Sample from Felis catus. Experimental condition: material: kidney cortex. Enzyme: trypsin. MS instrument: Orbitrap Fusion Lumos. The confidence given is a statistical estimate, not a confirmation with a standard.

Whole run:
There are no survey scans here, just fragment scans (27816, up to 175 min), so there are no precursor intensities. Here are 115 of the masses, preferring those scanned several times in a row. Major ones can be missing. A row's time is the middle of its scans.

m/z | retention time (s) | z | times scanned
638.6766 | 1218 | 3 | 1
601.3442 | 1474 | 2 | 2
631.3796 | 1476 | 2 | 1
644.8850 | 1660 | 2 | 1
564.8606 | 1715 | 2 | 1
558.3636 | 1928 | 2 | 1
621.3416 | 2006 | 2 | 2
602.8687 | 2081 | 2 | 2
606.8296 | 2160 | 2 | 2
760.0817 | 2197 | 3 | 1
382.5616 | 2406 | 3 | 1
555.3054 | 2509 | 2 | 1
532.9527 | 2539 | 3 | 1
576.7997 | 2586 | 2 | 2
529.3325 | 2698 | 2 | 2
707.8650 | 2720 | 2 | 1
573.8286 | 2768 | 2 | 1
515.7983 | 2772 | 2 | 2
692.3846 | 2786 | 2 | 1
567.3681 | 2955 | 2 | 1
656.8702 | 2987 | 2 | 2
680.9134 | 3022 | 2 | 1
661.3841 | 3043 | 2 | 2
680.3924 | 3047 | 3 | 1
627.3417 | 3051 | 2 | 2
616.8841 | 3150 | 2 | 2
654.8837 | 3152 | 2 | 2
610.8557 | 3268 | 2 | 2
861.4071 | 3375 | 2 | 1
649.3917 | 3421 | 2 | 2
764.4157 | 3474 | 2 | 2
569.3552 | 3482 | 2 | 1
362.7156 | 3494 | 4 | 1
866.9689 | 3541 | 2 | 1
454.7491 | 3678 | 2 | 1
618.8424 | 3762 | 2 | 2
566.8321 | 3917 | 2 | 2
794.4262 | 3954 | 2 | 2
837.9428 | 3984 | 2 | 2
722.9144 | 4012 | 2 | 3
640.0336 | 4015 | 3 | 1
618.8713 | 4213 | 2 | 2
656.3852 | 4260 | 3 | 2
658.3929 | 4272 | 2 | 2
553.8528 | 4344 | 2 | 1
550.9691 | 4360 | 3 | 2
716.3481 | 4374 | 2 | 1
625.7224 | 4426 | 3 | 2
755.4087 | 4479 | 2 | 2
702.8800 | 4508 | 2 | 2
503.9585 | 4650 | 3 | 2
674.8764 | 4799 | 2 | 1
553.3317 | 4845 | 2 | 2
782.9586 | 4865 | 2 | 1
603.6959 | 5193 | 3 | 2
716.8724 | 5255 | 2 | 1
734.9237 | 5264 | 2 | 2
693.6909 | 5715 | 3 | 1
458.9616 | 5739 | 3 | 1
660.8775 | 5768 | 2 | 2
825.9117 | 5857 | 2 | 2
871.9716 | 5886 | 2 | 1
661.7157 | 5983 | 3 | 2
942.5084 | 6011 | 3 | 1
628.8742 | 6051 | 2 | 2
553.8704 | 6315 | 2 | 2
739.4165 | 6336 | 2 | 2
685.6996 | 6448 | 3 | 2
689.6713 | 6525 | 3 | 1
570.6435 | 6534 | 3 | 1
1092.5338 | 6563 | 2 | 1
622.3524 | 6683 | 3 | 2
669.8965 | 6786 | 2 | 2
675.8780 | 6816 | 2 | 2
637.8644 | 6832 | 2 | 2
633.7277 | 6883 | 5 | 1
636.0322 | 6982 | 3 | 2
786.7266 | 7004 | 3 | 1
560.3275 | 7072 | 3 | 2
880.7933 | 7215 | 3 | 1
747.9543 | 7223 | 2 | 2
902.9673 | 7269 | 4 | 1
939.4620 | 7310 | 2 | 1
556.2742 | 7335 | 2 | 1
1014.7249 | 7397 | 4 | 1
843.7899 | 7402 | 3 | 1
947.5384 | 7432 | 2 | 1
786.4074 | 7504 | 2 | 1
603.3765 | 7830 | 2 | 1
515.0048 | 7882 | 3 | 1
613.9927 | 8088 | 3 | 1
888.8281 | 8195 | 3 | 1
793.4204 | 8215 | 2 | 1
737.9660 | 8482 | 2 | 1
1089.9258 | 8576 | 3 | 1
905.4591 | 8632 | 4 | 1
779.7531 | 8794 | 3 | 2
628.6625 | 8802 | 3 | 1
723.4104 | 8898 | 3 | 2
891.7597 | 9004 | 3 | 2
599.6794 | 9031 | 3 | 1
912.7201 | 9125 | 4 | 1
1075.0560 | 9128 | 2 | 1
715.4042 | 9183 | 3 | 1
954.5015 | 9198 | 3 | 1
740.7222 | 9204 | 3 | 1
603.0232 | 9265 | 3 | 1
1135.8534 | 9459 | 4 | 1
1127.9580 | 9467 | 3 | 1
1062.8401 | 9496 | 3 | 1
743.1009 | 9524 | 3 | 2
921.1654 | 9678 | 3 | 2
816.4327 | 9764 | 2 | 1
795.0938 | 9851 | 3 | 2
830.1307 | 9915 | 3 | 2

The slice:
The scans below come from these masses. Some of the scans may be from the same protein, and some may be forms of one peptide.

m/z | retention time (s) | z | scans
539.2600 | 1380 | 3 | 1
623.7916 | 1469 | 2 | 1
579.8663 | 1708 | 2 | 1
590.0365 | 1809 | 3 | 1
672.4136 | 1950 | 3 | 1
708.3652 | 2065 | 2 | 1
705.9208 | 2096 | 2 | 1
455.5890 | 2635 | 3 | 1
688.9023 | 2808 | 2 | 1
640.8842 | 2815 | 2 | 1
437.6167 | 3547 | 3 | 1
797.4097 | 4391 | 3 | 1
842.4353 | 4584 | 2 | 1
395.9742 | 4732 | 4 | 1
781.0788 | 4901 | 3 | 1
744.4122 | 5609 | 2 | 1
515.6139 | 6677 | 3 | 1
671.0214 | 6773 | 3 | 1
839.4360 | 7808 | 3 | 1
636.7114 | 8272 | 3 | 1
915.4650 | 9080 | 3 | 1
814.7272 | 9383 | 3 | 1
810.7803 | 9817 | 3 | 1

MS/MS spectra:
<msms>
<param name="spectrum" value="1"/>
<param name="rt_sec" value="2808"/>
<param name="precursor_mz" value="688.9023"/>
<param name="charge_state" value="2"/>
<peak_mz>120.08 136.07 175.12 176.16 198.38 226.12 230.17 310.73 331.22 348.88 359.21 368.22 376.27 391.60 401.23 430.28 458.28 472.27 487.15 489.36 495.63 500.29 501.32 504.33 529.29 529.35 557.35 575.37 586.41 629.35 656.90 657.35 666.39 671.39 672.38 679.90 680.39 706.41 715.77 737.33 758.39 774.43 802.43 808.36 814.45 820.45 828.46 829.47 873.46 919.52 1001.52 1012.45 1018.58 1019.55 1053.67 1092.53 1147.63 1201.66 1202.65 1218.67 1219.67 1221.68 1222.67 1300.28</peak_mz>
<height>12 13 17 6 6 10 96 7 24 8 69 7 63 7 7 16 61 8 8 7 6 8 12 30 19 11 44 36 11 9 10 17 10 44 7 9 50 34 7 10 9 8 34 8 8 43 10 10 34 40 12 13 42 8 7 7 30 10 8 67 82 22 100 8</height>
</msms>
Sequence: (tmt)-EVVNMAQK(tmt) [very strong, 99%]
Source protein: glutathione transferase (GSTA4, A0ABI7YEF1)
Fragment ions:
mz,ion
230.17,whole tag
359.21,b1
376.27,y1
458.28,b2
680.39,precursor-NH3++
557.35,b3
671.39,b4
820.45,y5
1018.58,y7
919.52,y6
575.37,y3
802.43,b5
706.41,y4
873.46,b6
504.33,y2
331.22,a1
430.28,a2
1001.52,b7
529.35,a3
774.43,a5

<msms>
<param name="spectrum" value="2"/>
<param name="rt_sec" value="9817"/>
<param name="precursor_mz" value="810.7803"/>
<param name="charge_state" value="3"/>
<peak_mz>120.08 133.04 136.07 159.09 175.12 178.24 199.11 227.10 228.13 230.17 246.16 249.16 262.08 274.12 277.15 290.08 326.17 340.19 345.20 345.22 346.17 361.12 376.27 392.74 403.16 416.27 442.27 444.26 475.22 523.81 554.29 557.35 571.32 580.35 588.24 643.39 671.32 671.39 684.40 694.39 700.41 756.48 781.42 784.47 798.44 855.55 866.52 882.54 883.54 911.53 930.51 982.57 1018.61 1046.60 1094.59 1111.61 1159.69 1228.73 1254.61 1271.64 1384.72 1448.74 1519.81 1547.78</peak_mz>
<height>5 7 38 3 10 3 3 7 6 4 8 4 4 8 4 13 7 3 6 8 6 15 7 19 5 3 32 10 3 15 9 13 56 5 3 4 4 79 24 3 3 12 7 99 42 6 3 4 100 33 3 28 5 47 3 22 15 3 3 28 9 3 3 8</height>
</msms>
Sequence: (tmt)-DVLNLVYLC(cam)EALNLPEVAR [very strong, 99%]
Source protein: UDP-glucose 6-dehydrogenase (UGDH, A0ABI7YGM7)
Fragment ions:
mz,ion
883.54,b6
784.47,b5
671.39,b4
571.32,y5
1046.60,b7
798.44,y7
136.07,Imm-Y
911.53,y8
1271.64,y11
982.57,y9
684.40,y6
1111.61,y10
361.12,internal C(cam)EA
1159.69,b8
557.35,b3
290.08,internal C(cam)E
756.48,a5
175.12,y1
444.26,b2
1384.72,y12
554.29,y5-NH3
345.22,y3
1547.78,y13
246.16,y2
274.12,internal LC(cam)
227.10,internal PE
326.17,internal PEV
133.04,Imm-C(cam)
781.42,y7-NH3
228.13,internal LN
855.55,a6
345.20,b1
1018.61,a7
403.16,internal LC(cam)E
277.15,y5-H2O++
262.08,internal C(cam)E-CO
230.17,whole tag
643.39,a4
1254.61,y11-NH3
1094.59,y10-NH3
866.52,b6-NH3
416.27,a2
340.19,internal LPE
199.11,internal PE-CO

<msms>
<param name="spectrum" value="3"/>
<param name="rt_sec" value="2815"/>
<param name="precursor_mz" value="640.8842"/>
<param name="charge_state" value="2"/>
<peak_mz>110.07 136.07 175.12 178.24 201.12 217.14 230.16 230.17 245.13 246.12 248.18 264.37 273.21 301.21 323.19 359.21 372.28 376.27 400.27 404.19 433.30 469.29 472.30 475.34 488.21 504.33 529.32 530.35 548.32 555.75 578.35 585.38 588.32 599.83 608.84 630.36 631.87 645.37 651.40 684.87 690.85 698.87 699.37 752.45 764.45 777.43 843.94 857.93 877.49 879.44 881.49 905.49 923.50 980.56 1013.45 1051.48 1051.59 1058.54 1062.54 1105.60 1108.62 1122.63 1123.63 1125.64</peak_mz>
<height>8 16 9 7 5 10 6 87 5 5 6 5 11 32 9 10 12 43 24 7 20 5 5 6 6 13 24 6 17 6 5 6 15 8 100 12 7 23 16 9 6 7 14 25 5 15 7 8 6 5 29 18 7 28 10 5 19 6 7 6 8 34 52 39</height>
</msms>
Sequence: (tmt)-AVETFQK(tmt) [very strong, 99%]
Source protein: a variant or close relative of J domain-containing protein (DNAJC12, A0ABI7Z2U6)
Fragment ions:
mz,ion
230.17,whole tag
376.27,y1
301.21,b1
881.49,y5
980.56,y6
752.45,y4
529.32,b3
400.27,b2
905.49,b6
651.40,y3
777.43,b5
504.33,y2
372.28,a2
630.36,b4
273.21,a1
631.87,precursor-H2O++
877.49,a6

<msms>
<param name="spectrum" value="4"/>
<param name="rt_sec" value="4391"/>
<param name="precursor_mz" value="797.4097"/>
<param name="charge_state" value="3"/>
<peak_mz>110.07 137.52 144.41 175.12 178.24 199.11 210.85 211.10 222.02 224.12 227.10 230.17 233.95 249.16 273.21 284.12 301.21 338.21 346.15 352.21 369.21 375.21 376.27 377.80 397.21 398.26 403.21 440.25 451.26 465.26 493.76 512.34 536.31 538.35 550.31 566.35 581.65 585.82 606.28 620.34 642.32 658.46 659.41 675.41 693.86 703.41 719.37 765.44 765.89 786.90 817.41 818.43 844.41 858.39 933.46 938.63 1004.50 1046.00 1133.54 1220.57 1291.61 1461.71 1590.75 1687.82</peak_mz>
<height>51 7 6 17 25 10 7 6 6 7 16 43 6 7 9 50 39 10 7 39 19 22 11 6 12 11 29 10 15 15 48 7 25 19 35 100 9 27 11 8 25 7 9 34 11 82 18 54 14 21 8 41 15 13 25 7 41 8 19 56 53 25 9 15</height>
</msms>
Sequence: (tmt)-APPAHPEGLASEADVLSSQER [very strong, 99%]
Source protein: A kinase-anchoring proteins AKAP-5 and AKAP-12 calmodulin (CaM)-binding domain-containing protein (AKAP12, A0ABI7Y1Y1)
Fragment ions:
mz,ion
566.35,b4
703.41,b5
1220.57,y11
1291.61,y12
110.07,Imm-H
284.12,internal PEG
493.76,b8++
230.17,whole tag
1004.50,y9
818.43,y7
352.21,b5++
301.21,b1
550.31,b9++
675.41,a5
403.21,internal PPAH
585.82,b10++
1461.71,y14
933.46,y8
786.90,b14++
1133.54,y10
538.35,a4
719.37,y6
175.12,y1
227.10,internal PE
465.26,b7++
1687.82,y16
844.41,y16++
397.21,internal PEGL
606.28,y5
398.26,b2
693.86,b12++
199.11,internal PE-CO
1590.75,y15
273.21,a1
620.34,b11-H2O++

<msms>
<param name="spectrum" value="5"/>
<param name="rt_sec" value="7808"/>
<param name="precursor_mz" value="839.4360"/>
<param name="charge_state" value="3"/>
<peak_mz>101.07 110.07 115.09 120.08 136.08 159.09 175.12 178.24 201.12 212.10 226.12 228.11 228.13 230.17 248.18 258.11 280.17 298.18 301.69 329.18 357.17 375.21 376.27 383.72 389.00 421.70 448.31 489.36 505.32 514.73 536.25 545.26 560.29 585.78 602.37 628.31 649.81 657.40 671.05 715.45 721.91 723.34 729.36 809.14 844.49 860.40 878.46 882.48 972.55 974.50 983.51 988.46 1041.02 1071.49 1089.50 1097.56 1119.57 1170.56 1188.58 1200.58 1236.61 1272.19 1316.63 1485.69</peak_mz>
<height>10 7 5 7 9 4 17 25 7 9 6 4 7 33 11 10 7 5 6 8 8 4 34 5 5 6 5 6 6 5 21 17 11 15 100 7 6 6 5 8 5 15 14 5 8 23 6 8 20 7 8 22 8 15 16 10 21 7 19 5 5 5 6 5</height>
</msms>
Sequence: (tmt)-GPEDTMQTVQEVGAEIPEK(tmt) [very strong, 99%]
Source protein: A kinase-anchoring proteins AKAP-5 and AKAP-12 calmodulin (CaM)-binding domain-containing protein (AKAP12, A0ABI7Y1Y1)
Fragment ions:
mz,ion
602.37,y3
376.27,y1
230.17,whole tag
860.40,b6
988.46,b7
972.55,y7
1188.58,b9
1089.50,b8
1071.49,b8-H2O
729.36,b5
258.11,internal QE
101.07,Imm-Q
844.49,y5
715.45,y4
329.18,internal QTV
357.17,internal VQE
1170.56,b9-H2O
201.12,internal TV
228.13,internal VQ
628.31,b4
1316.63,b10
301.69,y3++
505.32,y2

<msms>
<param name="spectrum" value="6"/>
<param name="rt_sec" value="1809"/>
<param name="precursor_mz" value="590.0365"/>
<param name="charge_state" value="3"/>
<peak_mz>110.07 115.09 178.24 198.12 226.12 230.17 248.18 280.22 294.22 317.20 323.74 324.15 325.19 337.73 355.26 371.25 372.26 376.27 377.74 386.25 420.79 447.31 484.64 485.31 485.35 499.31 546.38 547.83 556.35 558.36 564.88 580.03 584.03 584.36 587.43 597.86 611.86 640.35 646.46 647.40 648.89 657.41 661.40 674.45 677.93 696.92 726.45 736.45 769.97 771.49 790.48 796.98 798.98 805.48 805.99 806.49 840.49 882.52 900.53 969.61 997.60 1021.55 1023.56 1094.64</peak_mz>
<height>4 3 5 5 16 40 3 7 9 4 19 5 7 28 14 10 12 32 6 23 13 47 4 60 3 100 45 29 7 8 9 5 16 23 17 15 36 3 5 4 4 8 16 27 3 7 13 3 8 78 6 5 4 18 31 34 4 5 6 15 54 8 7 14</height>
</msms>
Sequence: (tmt)-K(tmt)SPPEPQVAK(tmt) [very strong, 99%]
Source protein: NADH-cytochrome b5 reductase (CYB5R1, A0ABI7XJ57)
Fragment ions:
mz,ion
499.31,b5++
771.49,y5
997.60,b5
447.31,y2
546.38,y3
230.17,whole tag
611.86,b7++
376.27,y1
337.73,b2++
674.45,b2
386.25,y5++
584.36,precursor-NH3+++
587.43,b1
661.40,b8++
584.03,precursor-H2O+++
226.12,internal PQ
969.61,a5
1094.64,y8
294.22,b1++
657.41,y4-NH3
696.92,b9++
325.19,internal PQV
377.74,y5-NH3++
900.53,y6
646.46,a2
198.12,internal PQ-CO
324.15,internal PPE
882.52,y6-H2O

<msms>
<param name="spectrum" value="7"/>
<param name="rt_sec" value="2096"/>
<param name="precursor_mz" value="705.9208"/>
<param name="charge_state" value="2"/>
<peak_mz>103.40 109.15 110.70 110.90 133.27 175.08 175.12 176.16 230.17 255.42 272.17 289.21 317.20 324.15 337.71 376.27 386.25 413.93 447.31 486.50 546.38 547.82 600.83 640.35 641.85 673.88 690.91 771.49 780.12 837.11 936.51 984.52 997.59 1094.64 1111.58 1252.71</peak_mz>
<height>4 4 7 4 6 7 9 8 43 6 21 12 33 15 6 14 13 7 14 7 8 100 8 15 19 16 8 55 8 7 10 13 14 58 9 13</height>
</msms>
Relative to scan 6, the neutral mass is about 357.26 Da lighter. Recurring here: scan 6's y1, y2, y3, y5, y5++ and y8. Moved by the same mass: scan 6's b2 to 317.20 (b1 here), b5 to 640.35 (b4 here).
Sequence: (tmt)-SPPEPQVAK(tmt) [very strong, 99%]
Source protein: NADH-cytochrome b5 reductase (CYB5R1, A0ABI7XJ57)
Fragment ions:
mz,ion
547.82,y8++
1094.64,y8
771.49,y5
230.17,whole tag
317.20,b1
640.35,b4
324.15,internal PPE
997.59,y7
376.27,y1
447.31,y2
386.25,y5++
289.21,a1
546.38,y3

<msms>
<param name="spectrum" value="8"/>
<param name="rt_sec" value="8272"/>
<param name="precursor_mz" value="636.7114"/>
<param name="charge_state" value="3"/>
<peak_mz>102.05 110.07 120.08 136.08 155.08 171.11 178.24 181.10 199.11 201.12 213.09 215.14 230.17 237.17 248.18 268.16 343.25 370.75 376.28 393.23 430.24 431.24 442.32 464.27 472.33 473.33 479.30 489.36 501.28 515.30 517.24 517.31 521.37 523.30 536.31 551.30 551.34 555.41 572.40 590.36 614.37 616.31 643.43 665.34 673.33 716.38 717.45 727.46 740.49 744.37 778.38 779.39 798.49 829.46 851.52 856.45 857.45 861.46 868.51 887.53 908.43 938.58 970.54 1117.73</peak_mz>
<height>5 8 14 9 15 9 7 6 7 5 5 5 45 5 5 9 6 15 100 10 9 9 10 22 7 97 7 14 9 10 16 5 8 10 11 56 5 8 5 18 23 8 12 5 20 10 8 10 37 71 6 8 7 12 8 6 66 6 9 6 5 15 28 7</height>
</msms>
Sequence: (tmt)-GDDVGALLPTPGLPK(tmt) [very strong, 99%]
Source protein: IgG receptor FcRn large subunit p51 (FCGRT, A0ABI7ZP68)
Fragment ions:
mz,ion
376.28,y1
473.33,y2
744.37,b6
857.45,b7
230.17,whole tag
740.49,y5
970.54,b8
673.33,b5
517.24,b3
938.58,y7
370.75,y5++
155.08,internal PG
643.43,y4
829.46,a7
716.38,a6
268.16,internal PGL
171.11,internal GL
616.31,b4
199.11,internal PT
181.10,internal PT-H2O
237.17,y2++

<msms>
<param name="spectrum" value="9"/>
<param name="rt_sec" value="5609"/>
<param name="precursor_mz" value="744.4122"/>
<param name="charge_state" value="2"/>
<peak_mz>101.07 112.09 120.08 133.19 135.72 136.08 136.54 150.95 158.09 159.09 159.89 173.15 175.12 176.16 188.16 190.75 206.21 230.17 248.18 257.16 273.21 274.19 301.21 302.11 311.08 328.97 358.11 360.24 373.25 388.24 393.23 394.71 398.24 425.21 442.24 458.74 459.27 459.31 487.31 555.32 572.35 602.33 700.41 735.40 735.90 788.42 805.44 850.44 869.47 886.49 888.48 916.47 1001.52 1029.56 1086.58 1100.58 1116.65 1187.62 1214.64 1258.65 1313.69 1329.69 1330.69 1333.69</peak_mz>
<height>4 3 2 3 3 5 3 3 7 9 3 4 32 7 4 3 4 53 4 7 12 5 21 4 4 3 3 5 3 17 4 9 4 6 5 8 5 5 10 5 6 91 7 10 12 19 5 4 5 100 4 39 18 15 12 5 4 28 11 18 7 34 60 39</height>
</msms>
Sequence: (tmt)-ASVDWQIGQVR [very strong, 99%]
Source protein: Argininosuccinate lyase (ASL, A0ABI7XTX6)
Fragment ions:
mz,ion
886.49,y7
602.33,b4
230.17,whole tag
916.47,b6
175.12,y1
1187.62,y10
301.21,b1
788.42,b5
1001.52,y8
388.24,b2
1029.56,b7
1086.58,b8
273.21,a1
735.90,precursor-NH3++
1214.64,b9
487.31,b3
735.40,precursor-H2O++
159.09,Imm-W
700.41,y6
257.16,y2-NH3
158.09,y1-NH3
572.35,y5
1100.58,y9
869.47,y7-NH3
360.24,a2
459.27,y4
274.19,y2
459.31,a3
442.24,y4-NH3
555.32,y5-NH3
101.07,Imm-Q
888.48,a6
398.24,internal IGQV
302.11,internal DW
112.09,Imm-R-NH3

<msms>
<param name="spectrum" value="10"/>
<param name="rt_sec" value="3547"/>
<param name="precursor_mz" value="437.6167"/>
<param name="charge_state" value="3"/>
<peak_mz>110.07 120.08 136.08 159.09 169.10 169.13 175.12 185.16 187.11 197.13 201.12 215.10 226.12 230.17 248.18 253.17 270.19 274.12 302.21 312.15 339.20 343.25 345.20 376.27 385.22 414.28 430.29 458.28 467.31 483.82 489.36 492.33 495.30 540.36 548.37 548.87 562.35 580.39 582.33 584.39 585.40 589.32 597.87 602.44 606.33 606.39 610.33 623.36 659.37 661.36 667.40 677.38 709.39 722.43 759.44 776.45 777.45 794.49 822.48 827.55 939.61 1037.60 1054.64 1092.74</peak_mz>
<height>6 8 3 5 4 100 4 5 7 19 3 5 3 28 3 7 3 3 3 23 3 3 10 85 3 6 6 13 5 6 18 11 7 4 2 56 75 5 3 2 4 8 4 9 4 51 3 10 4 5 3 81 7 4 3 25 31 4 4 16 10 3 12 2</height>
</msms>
Sequence: VDIRPQLLK(tmt) [very strong, 99%]
Source protein: Heterochromatin protein 1-binding protein 3 (HP1BP3, A0ABI8A7Z1)
Fragment ions:
mz,ion
376.27,y1
548.87,y7++
606.39,y8++
230.17,whole tag
489.36,y2
827.55,y5
492.33,y6++
602.44,y3
495.30,internal IRPQ
709.39,b6
187.11,a2
483.82,y6-NH3++
414.28,y5++
215.10,b2
822.48,b7
540.36,y7-NH3++
597.87,y8-NH3++
794.49,a7
385.22,internal DIR
339.20,internal PQL

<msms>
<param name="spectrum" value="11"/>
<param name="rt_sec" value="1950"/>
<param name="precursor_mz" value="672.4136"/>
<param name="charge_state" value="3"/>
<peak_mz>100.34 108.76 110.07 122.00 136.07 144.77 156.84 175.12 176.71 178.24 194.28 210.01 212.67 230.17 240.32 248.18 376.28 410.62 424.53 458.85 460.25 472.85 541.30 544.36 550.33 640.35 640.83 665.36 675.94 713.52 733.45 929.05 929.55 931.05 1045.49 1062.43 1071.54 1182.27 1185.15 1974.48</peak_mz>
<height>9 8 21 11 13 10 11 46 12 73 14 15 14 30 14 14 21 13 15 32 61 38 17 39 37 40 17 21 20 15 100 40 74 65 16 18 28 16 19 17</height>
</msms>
Sequence: (tmt)-K(tmt)K(tmt)PPPDDIYVR [strong, 90%]
Source protein: glutathione transferase (GSTA4, A0ABI7YEF1)
Fragment ions:
mz,ion
733.45,b7++
175.12,y1
472.85,b2++
550.33,y4
230.17,whole tag
1071.54,y9
665.36,y5
675.94,b6++
136.07,Imm-Y

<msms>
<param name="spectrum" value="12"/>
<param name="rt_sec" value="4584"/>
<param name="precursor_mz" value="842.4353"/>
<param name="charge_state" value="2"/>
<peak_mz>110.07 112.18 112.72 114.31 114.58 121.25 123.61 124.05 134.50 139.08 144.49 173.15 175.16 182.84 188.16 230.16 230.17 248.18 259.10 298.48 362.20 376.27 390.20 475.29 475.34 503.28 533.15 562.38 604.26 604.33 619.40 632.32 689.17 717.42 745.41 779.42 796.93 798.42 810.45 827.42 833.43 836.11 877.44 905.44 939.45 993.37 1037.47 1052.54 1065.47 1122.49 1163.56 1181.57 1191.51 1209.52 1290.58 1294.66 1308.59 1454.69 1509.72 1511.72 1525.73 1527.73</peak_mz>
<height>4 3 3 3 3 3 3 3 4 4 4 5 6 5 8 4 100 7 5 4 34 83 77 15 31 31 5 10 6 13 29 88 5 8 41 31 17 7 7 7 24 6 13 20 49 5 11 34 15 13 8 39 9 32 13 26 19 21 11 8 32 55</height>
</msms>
Sequence: (tmt)-C(cam)IELC(cam)C(cam)GSVK(tmt) [very strong, 99%]
Source protein: Sodium/potassium-transporting ATPase subunit alpha (ATP1A1, A0ABI8A2Q4)
Fragment ions:
mz,ion
230.17,whole tag
632.32,b3
376.27,y1
390.20,b1
939.45,y6
745.41,b4
1181.57,y8
1052.54,y7
362.20,a1
1209.52,b8
779.42,y5
503.28,b2
475.34,y2
619.40,y4
1294.66,y9
833.43,precursor-H2O++
905.44,b5
1308.59,b9
475.29,a2
1065.47,b6
604.33,a3
1122.49,b7
1290.58,b9-H2O
877.44,a5
1037.47,a6
562.38,y3
1191.51,b8-H2O
717.42,a4
1163.56,y8-H2O

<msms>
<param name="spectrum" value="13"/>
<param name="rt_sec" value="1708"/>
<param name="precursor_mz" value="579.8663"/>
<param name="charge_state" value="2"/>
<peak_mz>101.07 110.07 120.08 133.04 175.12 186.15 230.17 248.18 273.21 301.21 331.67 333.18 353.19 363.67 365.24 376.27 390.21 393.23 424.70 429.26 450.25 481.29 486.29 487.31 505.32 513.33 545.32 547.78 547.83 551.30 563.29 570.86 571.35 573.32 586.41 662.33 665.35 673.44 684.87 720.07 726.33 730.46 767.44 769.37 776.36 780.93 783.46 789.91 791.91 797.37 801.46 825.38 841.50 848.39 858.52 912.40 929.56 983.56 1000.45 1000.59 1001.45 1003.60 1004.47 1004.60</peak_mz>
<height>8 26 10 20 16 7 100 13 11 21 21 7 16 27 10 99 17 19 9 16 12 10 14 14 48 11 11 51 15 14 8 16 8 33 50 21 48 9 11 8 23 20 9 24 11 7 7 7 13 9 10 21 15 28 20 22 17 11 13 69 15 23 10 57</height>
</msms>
Sequence: (tmt)-AQGSPLK(tmt) [very strong, 99%]
Source protein: A kinase-anchoring proteins AKAP-5 and AKAP-12 calmodulin (CaM)-binding domain-containing protein (AKAP12, A0ABI7Y1Y1)
Fragment ions:
mz,ion
230.17,whole tag
376.27,y1
586.41,y3
573.32,b4
301.21,b1
858.52,y6
730.46,y5
570.86,precursor-H2O++
429.26,b2
841.50,y6-NH3
486.29,b3
545.32,a4
273.21,a1
673.44,y4
101.07,Imm-Q
571.35,precursor-NH3++
783.46,b6

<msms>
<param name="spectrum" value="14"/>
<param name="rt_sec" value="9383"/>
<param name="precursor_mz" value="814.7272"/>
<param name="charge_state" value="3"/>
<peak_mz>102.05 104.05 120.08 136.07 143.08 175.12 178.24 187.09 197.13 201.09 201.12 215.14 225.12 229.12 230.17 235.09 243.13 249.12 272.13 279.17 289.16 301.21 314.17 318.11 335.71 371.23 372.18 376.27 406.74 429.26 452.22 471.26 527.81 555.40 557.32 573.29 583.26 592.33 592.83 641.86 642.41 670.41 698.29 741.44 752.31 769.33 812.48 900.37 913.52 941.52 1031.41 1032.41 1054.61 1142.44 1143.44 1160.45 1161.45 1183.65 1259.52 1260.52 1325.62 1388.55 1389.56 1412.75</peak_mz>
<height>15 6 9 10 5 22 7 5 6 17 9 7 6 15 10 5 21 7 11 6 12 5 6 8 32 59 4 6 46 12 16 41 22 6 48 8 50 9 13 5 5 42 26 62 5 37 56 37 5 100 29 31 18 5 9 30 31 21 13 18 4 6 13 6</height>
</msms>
Sequence: (tmt)-AQQLAAELEVEMMADMYNR [very strong, 99%]
Source protein: Mitochondrial import inner membrane translocase subunit (TIMM10, A0ABI7ZAG0)
Fragment ions:
mz,ion
941.52,b7
741.44,b5
812.48,b6
583.26,y4
557.32,b3
670.41,b4
769.33,y6
900.37,y7
1161.45,y9 isotope
1032.41,y8 isotope
1160.45,y9
1031.41,y8
698.29,y5
175.12,y1
1183.65,b9
243.13,internal EL
1054.61,b8
1260.52,y10 isotope
201.09,internal AE
452.22,y3
102.05,Imm-E
229.12,internal EV
1259.52,y10
429.26,b2
289.16,y2
272.13,y2-NH3
136.07,Imm-Y
230.17,whole tag
201.12,internal EV-CO
318.11,internal MAD
215.14,internal EL-CO
225.12,internal EL-H2O
1388.55,y11
104.05,Imm-M
314.17,internal AEL
1142.44,y9-H2O
642.41,a4
301.21,b1
143.08,internal AA
372.18,internal ELE

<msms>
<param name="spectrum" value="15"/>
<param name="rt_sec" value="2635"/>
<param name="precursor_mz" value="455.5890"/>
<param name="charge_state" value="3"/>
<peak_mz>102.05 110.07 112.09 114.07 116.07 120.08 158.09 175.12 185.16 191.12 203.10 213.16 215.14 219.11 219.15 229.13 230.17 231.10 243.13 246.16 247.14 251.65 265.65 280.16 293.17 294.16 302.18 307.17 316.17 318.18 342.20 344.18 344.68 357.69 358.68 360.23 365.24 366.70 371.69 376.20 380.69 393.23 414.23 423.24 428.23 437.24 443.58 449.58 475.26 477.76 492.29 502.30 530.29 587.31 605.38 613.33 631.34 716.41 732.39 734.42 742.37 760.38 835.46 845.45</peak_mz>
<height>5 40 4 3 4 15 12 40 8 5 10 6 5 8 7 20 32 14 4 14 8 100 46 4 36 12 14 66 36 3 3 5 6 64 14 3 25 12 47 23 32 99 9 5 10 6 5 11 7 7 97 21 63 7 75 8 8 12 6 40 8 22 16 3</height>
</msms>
Sequence: (tmt)-YHTEIVFAR [very strong, 99%]
Source protein: Sodium/potassium-transporting ATPase subunit alpha (ATP1A1, A0ABI8A2Q4)
Fragment ions:
mz,ion
393.23,b1
492.29,y4
605.38,y5
307.17,b3-H2O++
530.29,b2
371.69,b4-H2O++
265.65,b2++
175.12,y1
734.42,y6
110.07,Imm-H
316.17,b3++
230.17,whole tag
380.69,b4++
365.24,a1
376.20,y3-NH3
760.38,b4
502.30,a2
229.13,y2-NH3
835.46,y7
120.08,Imm-F
246.16,y2
231.10,internal TE
716.41,y6-H2O
158.09,y1-NH3
449.58,precursor-H2O+++
203.10,internal TE-CO
428.23,b5-H2O++
247.14,internal VF
742.37,b4-H2O
185.16,internal IV-CO
631.34,b3
613.33,b3-H2O
219.11,internal FA
219.15,internal VF-CO
477.76,b6-H2O++
475.26,y4-NH3
437.24,b5++
732.39,a4
213.16,internal IV
102.05,Imm-E
191.12,internal FA-CO
215.14,internal EI-CO
344.18,internal TEI
243.13,internal EI
112.09,Imm-R-NH3
342.20,internal EIV
318.18,internal VFA
360.23,internal IVF

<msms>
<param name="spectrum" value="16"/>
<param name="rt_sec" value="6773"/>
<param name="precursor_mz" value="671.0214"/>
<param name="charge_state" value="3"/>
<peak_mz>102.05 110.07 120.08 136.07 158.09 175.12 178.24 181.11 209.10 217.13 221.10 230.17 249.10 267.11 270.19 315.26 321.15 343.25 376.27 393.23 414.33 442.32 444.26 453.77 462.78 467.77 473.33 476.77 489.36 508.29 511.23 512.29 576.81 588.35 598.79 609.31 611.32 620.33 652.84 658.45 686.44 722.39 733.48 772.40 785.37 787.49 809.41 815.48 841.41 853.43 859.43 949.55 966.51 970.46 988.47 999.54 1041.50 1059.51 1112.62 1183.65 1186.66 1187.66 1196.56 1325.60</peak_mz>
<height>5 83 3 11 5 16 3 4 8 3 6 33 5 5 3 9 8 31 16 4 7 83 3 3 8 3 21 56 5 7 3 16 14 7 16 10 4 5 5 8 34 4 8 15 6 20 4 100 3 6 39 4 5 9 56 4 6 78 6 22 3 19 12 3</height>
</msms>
Sequence: (tmt)-LVPFEHAESTYGLYR [very strong, 99%]
Source protein: 6-phosphogluconolactonase (PGLS, A0ABI8AAY0)
Fragment ions:
mz,ion
815.48,b5
110.07,Imm-H
442.32,b2
1059.51,y9
476.77,b6++
988.47,y8
859.43,y7
686.44,b4
230.17,whole tag
343.25,b1
787.49,a5
175.12,y1
598.79,y10++
512.29,b7++
772.40,y6
576.81,b8++
1196.56,y10
136.07,Imm-Y
315.26,a1
970.46,y8-H2O
209.10,internal HA
658.45,a4
321.15,y2-NH3
508.29,y4
414.33,a2
785.37,y13++
1041.50,y9-H2O
267.11,internal EH
249.10,internal EH-H2O
620.33,b9++
158.09,y1-NH3
102.05,Imm-E
611.32,b9-H2O++
181.11,internal HA-CO
120.08,Imm-F
841.41,y7-H2O
1325.60,y11
467.77,b6-H2O++
511.23,internal PFEH

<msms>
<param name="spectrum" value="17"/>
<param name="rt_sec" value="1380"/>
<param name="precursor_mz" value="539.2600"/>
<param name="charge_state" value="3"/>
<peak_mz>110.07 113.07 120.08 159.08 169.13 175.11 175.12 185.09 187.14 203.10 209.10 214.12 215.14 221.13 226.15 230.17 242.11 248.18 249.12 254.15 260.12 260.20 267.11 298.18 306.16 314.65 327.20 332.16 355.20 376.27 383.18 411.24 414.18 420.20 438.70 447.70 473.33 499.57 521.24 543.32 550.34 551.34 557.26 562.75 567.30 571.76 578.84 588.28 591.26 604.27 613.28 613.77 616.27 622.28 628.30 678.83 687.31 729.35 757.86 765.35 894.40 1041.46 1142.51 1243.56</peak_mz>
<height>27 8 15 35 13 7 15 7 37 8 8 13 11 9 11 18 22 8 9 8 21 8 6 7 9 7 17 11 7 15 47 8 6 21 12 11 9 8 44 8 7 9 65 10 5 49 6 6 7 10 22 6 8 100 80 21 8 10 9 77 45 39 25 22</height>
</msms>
Sequence: no reliable match

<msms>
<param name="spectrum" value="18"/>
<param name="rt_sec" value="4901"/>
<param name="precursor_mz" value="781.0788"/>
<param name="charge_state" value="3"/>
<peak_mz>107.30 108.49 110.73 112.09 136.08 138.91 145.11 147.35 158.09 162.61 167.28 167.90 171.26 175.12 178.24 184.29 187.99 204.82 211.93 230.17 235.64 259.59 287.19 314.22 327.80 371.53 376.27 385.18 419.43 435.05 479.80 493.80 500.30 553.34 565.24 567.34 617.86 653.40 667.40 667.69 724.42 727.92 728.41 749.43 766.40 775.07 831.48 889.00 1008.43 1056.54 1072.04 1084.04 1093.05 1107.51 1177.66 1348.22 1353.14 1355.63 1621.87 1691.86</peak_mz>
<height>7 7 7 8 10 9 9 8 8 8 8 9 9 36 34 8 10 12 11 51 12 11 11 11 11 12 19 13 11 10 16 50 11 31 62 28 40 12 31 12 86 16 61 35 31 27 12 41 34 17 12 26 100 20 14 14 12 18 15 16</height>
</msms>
Sequence: (tmt)-GVNK(tmt)EFTVNITDTC(cam)ER [very strong, 99%]
Source protein: DnaJ heat shock protein family (Hsp40) member A3 (DNAJA3, A0ABI7WH61)
Fragment ions:
mz,ion
724.42,b9++
565.24,y4
230.17,whole tag
493.80,b5++
889.00,b12++
617.86,b7++
175.12,y1
1008.43,y8
667.40,b8++
567.34,b6++
775.07,precursor-H2O+++
1107.51,y9
1355.63,y11
831.48,b11++
500.30,b3
287.19,b1
158.09,y1-NH3
112.09,Imm-R-NH3

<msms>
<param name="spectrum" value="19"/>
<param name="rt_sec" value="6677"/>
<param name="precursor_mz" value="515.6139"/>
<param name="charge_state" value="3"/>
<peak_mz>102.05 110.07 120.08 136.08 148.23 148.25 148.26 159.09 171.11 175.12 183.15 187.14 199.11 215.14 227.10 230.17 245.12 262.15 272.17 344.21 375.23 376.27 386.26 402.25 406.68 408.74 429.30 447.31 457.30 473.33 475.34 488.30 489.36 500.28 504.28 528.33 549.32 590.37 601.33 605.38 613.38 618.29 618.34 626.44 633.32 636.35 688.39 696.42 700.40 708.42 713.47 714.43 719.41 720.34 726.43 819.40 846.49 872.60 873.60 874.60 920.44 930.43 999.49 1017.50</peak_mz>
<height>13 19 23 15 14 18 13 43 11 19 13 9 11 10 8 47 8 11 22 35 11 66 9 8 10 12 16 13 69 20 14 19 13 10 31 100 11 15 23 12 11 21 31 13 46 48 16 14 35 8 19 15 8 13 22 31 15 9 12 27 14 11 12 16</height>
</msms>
Sequence: (tmt)-NLAPTWEELSR [very strong, 99%]
Source protein: protein disulfide-isomerase (TXNDC5, A0ABI7XHH0)
Fragment ions:
mz,ion
528.33,b3
457.30,b2
230.17,whole tag
633.32,y5
159.09,Imm-W
344.21,b1
819.40,y6
504.28,y4
726.43,b5
175.12,y1
429.30,a2
1017.50,y8
920.44,y7
102.05,Imm-E
999.49,y8-H2O
262.15,y2
375.23,y3
245.12,y2-NH3
708.42,b5-H2O

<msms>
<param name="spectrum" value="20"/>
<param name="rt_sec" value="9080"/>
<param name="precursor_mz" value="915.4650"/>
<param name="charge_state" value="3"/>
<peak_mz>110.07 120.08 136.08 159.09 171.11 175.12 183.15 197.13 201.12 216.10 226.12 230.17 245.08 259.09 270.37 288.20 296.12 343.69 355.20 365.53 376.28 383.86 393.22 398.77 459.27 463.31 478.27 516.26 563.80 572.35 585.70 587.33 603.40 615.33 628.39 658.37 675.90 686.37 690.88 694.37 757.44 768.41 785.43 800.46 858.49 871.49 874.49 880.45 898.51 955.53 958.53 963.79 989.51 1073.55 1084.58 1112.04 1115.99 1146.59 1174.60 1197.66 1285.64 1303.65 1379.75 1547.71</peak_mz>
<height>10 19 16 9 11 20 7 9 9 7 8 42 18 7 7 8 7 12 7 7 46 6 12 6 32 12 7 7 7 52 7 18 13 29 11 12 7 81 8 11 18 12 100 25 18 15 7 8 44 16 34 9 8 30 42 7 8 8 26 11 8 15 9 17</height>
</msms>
Sequence: (tmt)-GDNVAVIGEIDEETDSALDLGNIR [very strong, 99%]
Source protein: U6 snRNA-associated Sm-like protein LSm8 (LSM8, A0ABI7W4E7)
Fragment ions:
mz,ion
785.43,b6
686.37,b5
572.35,y5
898.51,b7
230.17,whole tag
1084.58,b9
958.53,y9
459.27,y4
1073.55,y10
615.33,b4
1174.60,y11
800.46,y7
175.12,y1
757.44,a6
587.33,a4
245.08,internal DE
1547.71,y14
955.53,b8
871.49,y8
1303.65,y12
768.41,b6-NH3
658.37,a5
171.11,internal VA
1197.66,b10
1285.64,y12-H2O
288.20,y2
516.26,b3
259.09,internal EE

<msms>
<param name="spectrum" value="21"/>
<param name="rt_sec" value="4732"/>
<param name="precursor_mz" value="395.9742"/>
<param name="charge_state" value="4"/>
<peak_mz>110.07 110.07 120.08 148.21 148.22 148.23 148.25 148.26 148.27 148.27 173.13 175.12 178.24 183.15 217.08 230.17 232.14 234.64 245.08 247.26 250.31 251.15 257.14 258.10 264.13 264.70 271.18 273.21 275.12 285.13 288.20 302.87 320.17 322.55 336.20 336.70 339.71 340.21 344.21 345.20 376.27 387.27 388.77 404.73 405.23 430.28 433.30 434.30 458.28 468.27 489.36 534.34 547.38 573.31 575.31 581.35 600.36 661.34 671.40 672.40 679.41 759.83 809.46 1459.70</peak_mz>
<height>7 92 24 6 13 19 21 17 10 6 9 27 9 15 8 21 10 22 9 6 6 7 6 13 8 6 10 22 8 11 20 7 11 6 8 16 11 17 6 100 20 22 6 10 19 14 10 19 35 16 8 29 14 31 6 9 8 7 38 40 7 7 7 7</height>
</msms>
Sequence: (tmt)-DLDSLHHFVLR [very strong, 99%]
Source protein: protein disulfide-isomerase (TXNDC5, A0ABI7XHH0)
Fragment ions:
mz,ion
345.20,b1
110.07,Imm-H
671.40,y5
458.28,b2
573.31,b3
534.34,y4
175.12,y1
120.08,Imm-F
387.27,y3
230.17,whole tag
288.20,y2
430.28,a2
285.13,internal HF
404.73,y6++
271.18,y2-NH3
336.20,y5++
275.12,internal HH
251.15,internal LH
257.14,internal HF-CO

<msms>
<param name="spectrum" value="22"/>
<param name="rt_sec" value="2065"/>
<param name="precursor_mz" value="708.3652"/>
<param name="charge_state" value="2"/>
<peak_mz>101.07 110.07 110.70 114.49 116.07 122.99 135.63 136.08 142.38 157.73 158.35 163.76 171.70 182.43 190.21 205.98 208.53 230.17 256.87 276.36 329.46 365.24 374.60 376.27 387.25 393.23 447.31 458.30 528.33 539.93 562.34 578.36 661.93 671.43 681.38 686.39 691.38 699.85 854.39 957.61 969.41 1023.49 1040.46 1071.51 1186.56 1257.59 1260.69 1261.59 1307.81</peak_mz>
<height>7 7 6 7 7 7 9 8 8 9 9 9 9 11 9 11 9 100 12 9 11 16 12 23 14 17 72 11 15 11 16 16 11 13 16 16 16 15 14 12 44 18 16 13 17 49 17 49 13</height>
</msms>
Sequence: (tmt)-YNSMEDAK(tmt) [very strong, 99%]
Source protein: protein disulfide-isomerase (TXNDC5, A0ABI7XHH0)
Fragment ions:
mz,ion
230.17,whole tag
447.31,y2
969.41,b6
376.27,y1
1023.49,y7
393.23,b1
691.38,y4
1040.46,b7
365.24,a1
562.34,y3
699.85,precursor-NH3++
854.39,b5
136.08,Imm-Y

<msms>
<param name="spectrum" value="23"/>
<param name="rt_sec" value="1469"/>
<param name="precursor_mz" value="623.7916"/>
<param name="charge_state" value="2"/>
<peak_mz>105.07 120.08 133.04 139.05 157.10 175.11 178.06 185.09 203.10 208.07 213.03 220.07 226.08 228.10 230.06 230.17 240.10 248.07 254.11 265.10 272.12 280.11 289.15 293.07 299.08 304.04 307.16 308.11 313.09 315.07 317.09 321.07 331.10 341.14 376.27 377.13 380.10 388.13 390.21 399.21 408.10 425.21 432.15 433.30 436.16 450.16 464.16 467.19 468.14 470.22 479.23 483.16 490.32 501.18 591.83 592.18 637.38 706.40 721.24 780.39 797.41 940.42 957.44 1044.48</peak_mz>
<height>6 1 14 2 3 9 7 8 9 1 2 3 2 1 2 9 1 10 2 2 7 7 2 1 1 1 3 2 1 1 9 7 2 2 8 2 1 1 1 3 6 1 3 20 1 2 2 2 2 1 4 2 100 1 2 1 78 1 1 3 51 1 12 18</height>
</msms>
Sequence: TTSC(cam)C(cam)FGGK(tmt) [very strong, 99%]
Source protein: Regucalcin (RGN, A0ABI7W8U4)
Fragment ions:
mz,ion
490.32,y3
637.38,y4
797.41,y5
433.30,y2
1044.48,y7
133.04,Imm-C(cam)
957.44,y6
248.07,internal SC(cam)
175.11,a2
203.10,b2
230.17,whole tag
376.27,y1
185.09,b2-H2O
272.12,b3-H2O
280.11,internal C(cam)F-CO
321.07,internal C(cam)C(cam)
408.10,internal SC(cam)C(cam)
479.23,y6++
220.07,internal SC(cam)-CO
432.15,b4-H2O
399.21,y5++
780.39,y5-NH3
308.11,internal C(cam)F
468.14,internal C(cam)C(cam)F
230.06,internal SC(cam)-H2O
450.16,b4
940.42,y6-NH3
120.08,Imm-F
293.07,internal C(cam)C(cam)-CO
592.18,b5-H2O

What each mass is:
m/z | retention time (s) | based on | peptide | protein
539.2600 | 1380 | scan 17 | not assigned | -
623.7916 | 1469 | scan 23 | TTSC(cam)C(cam)FGGK(tmt) | RGN
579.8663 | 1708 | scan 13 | (tmt)-AQGSPLK(tmt) | AKAP12
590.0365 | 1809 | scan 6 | (tmt)-K(tmt)SPPEPQVAK(tmt) | CYB5R1
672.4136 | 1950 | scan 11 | (tmt)-K(tmt)K(tmt)PPPDDIYVR | GSTA4
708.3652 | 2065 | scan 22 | (tmt)-YNSMEDAK(tmt) | TXNDC5
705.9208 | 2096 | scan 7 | (tmt)-SPPEPQVAK(tmt) | CYB5R1
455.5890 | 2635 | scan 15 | (tmt)-YHTEIVFAR | ATP1A1
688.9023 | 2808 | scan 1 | (tmt)-EVVNMAQK(tmt) | GSTA4
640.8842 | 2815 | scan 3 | (tmt)-AVETFQK(tmt) | a variant or close relative of DNAJC12
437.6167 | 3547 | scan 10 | VDIRPQLLK(tmt) | HP1BP3
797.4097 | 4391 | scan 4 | (tmt)-APPAHPEGLASEADVLSSQER | AKAP12
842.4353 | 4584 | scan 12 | (tmt)-C(cam)IELC(cam)C(cam)GSVK(tmt) | ATP1A1
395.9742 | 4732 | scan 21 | (tmt)-DLDSLHHFVLR | TXNDC5
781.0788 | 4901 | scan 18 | (tmt)-GVNK(tmt)EFTVNITDTC(cam)ER | DNAJA3
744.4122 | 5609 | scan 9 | (tmt)-ASVDWQIGQVR | ASL
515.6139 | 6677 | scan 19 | (tmt)-NLAPTWEELSR | TXNDC5
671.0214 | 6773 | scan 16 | (tmt)-LVPFEHAESTYGLYR | PGLS
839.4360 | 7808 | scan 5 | (tmt)-GPEDTMQTVQEVGAEIPEK(tmt) | AKAP12
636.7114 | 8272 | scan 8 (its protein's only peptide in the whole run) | (tmt)-GDDVGALLPTPGLPK(tmt) | FCGRT (rests on one peptide)
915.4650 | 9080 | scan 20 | (tmt)-GDNVAVIGEIDEETDSALDLGNIR | LSM8
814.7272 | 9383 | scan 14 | (tmt)-AQQLAAELEVEMMADMYNR | TIMM10
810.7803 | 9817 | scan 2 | (tmt)-DVLNLVYLC(cam)EALNLPEVAR | UGDH

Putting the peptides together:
- Scans 1 and 11: 2 peptides of glutathione transferase (GSTA4, A0ABI7YEF1). These scans cover residues 120-127 and 204-214 of its 222 residues.
- Scans 4, 5 and 13: 3 peptides of A kinase-anchoring proteins AKAP-5 and AKAP-12 calmodulin (CaM)-binding domain-containing protein (AKAP12, A0ABI7Y1Y1). These scans cover residues 383-403, 406-412 and 955-973 of its 1675 residues.
- Scans 6 and 7: 2 peptides of NADH-cytochrome b5 reductase (CYB5R1, A0ABI7XJ57). These scans cover residues 168-177 of its 305 residues.
- Scans 12 and 15: 2 peptides of Sodium/potassium-transporting ATPase subunit alpha (ATP1A1, A0ABI8A2Q4). These scans cover residues 489-498 and 714-722 of its 1075 residues.
- Scans 19, 21 and 22: 3 peptides of protein disulfide-isomerase (TXNDC5, A0ABI7XHH0). These scans cover residues 109-116, 357-367 and 418-428 of its 434 residues.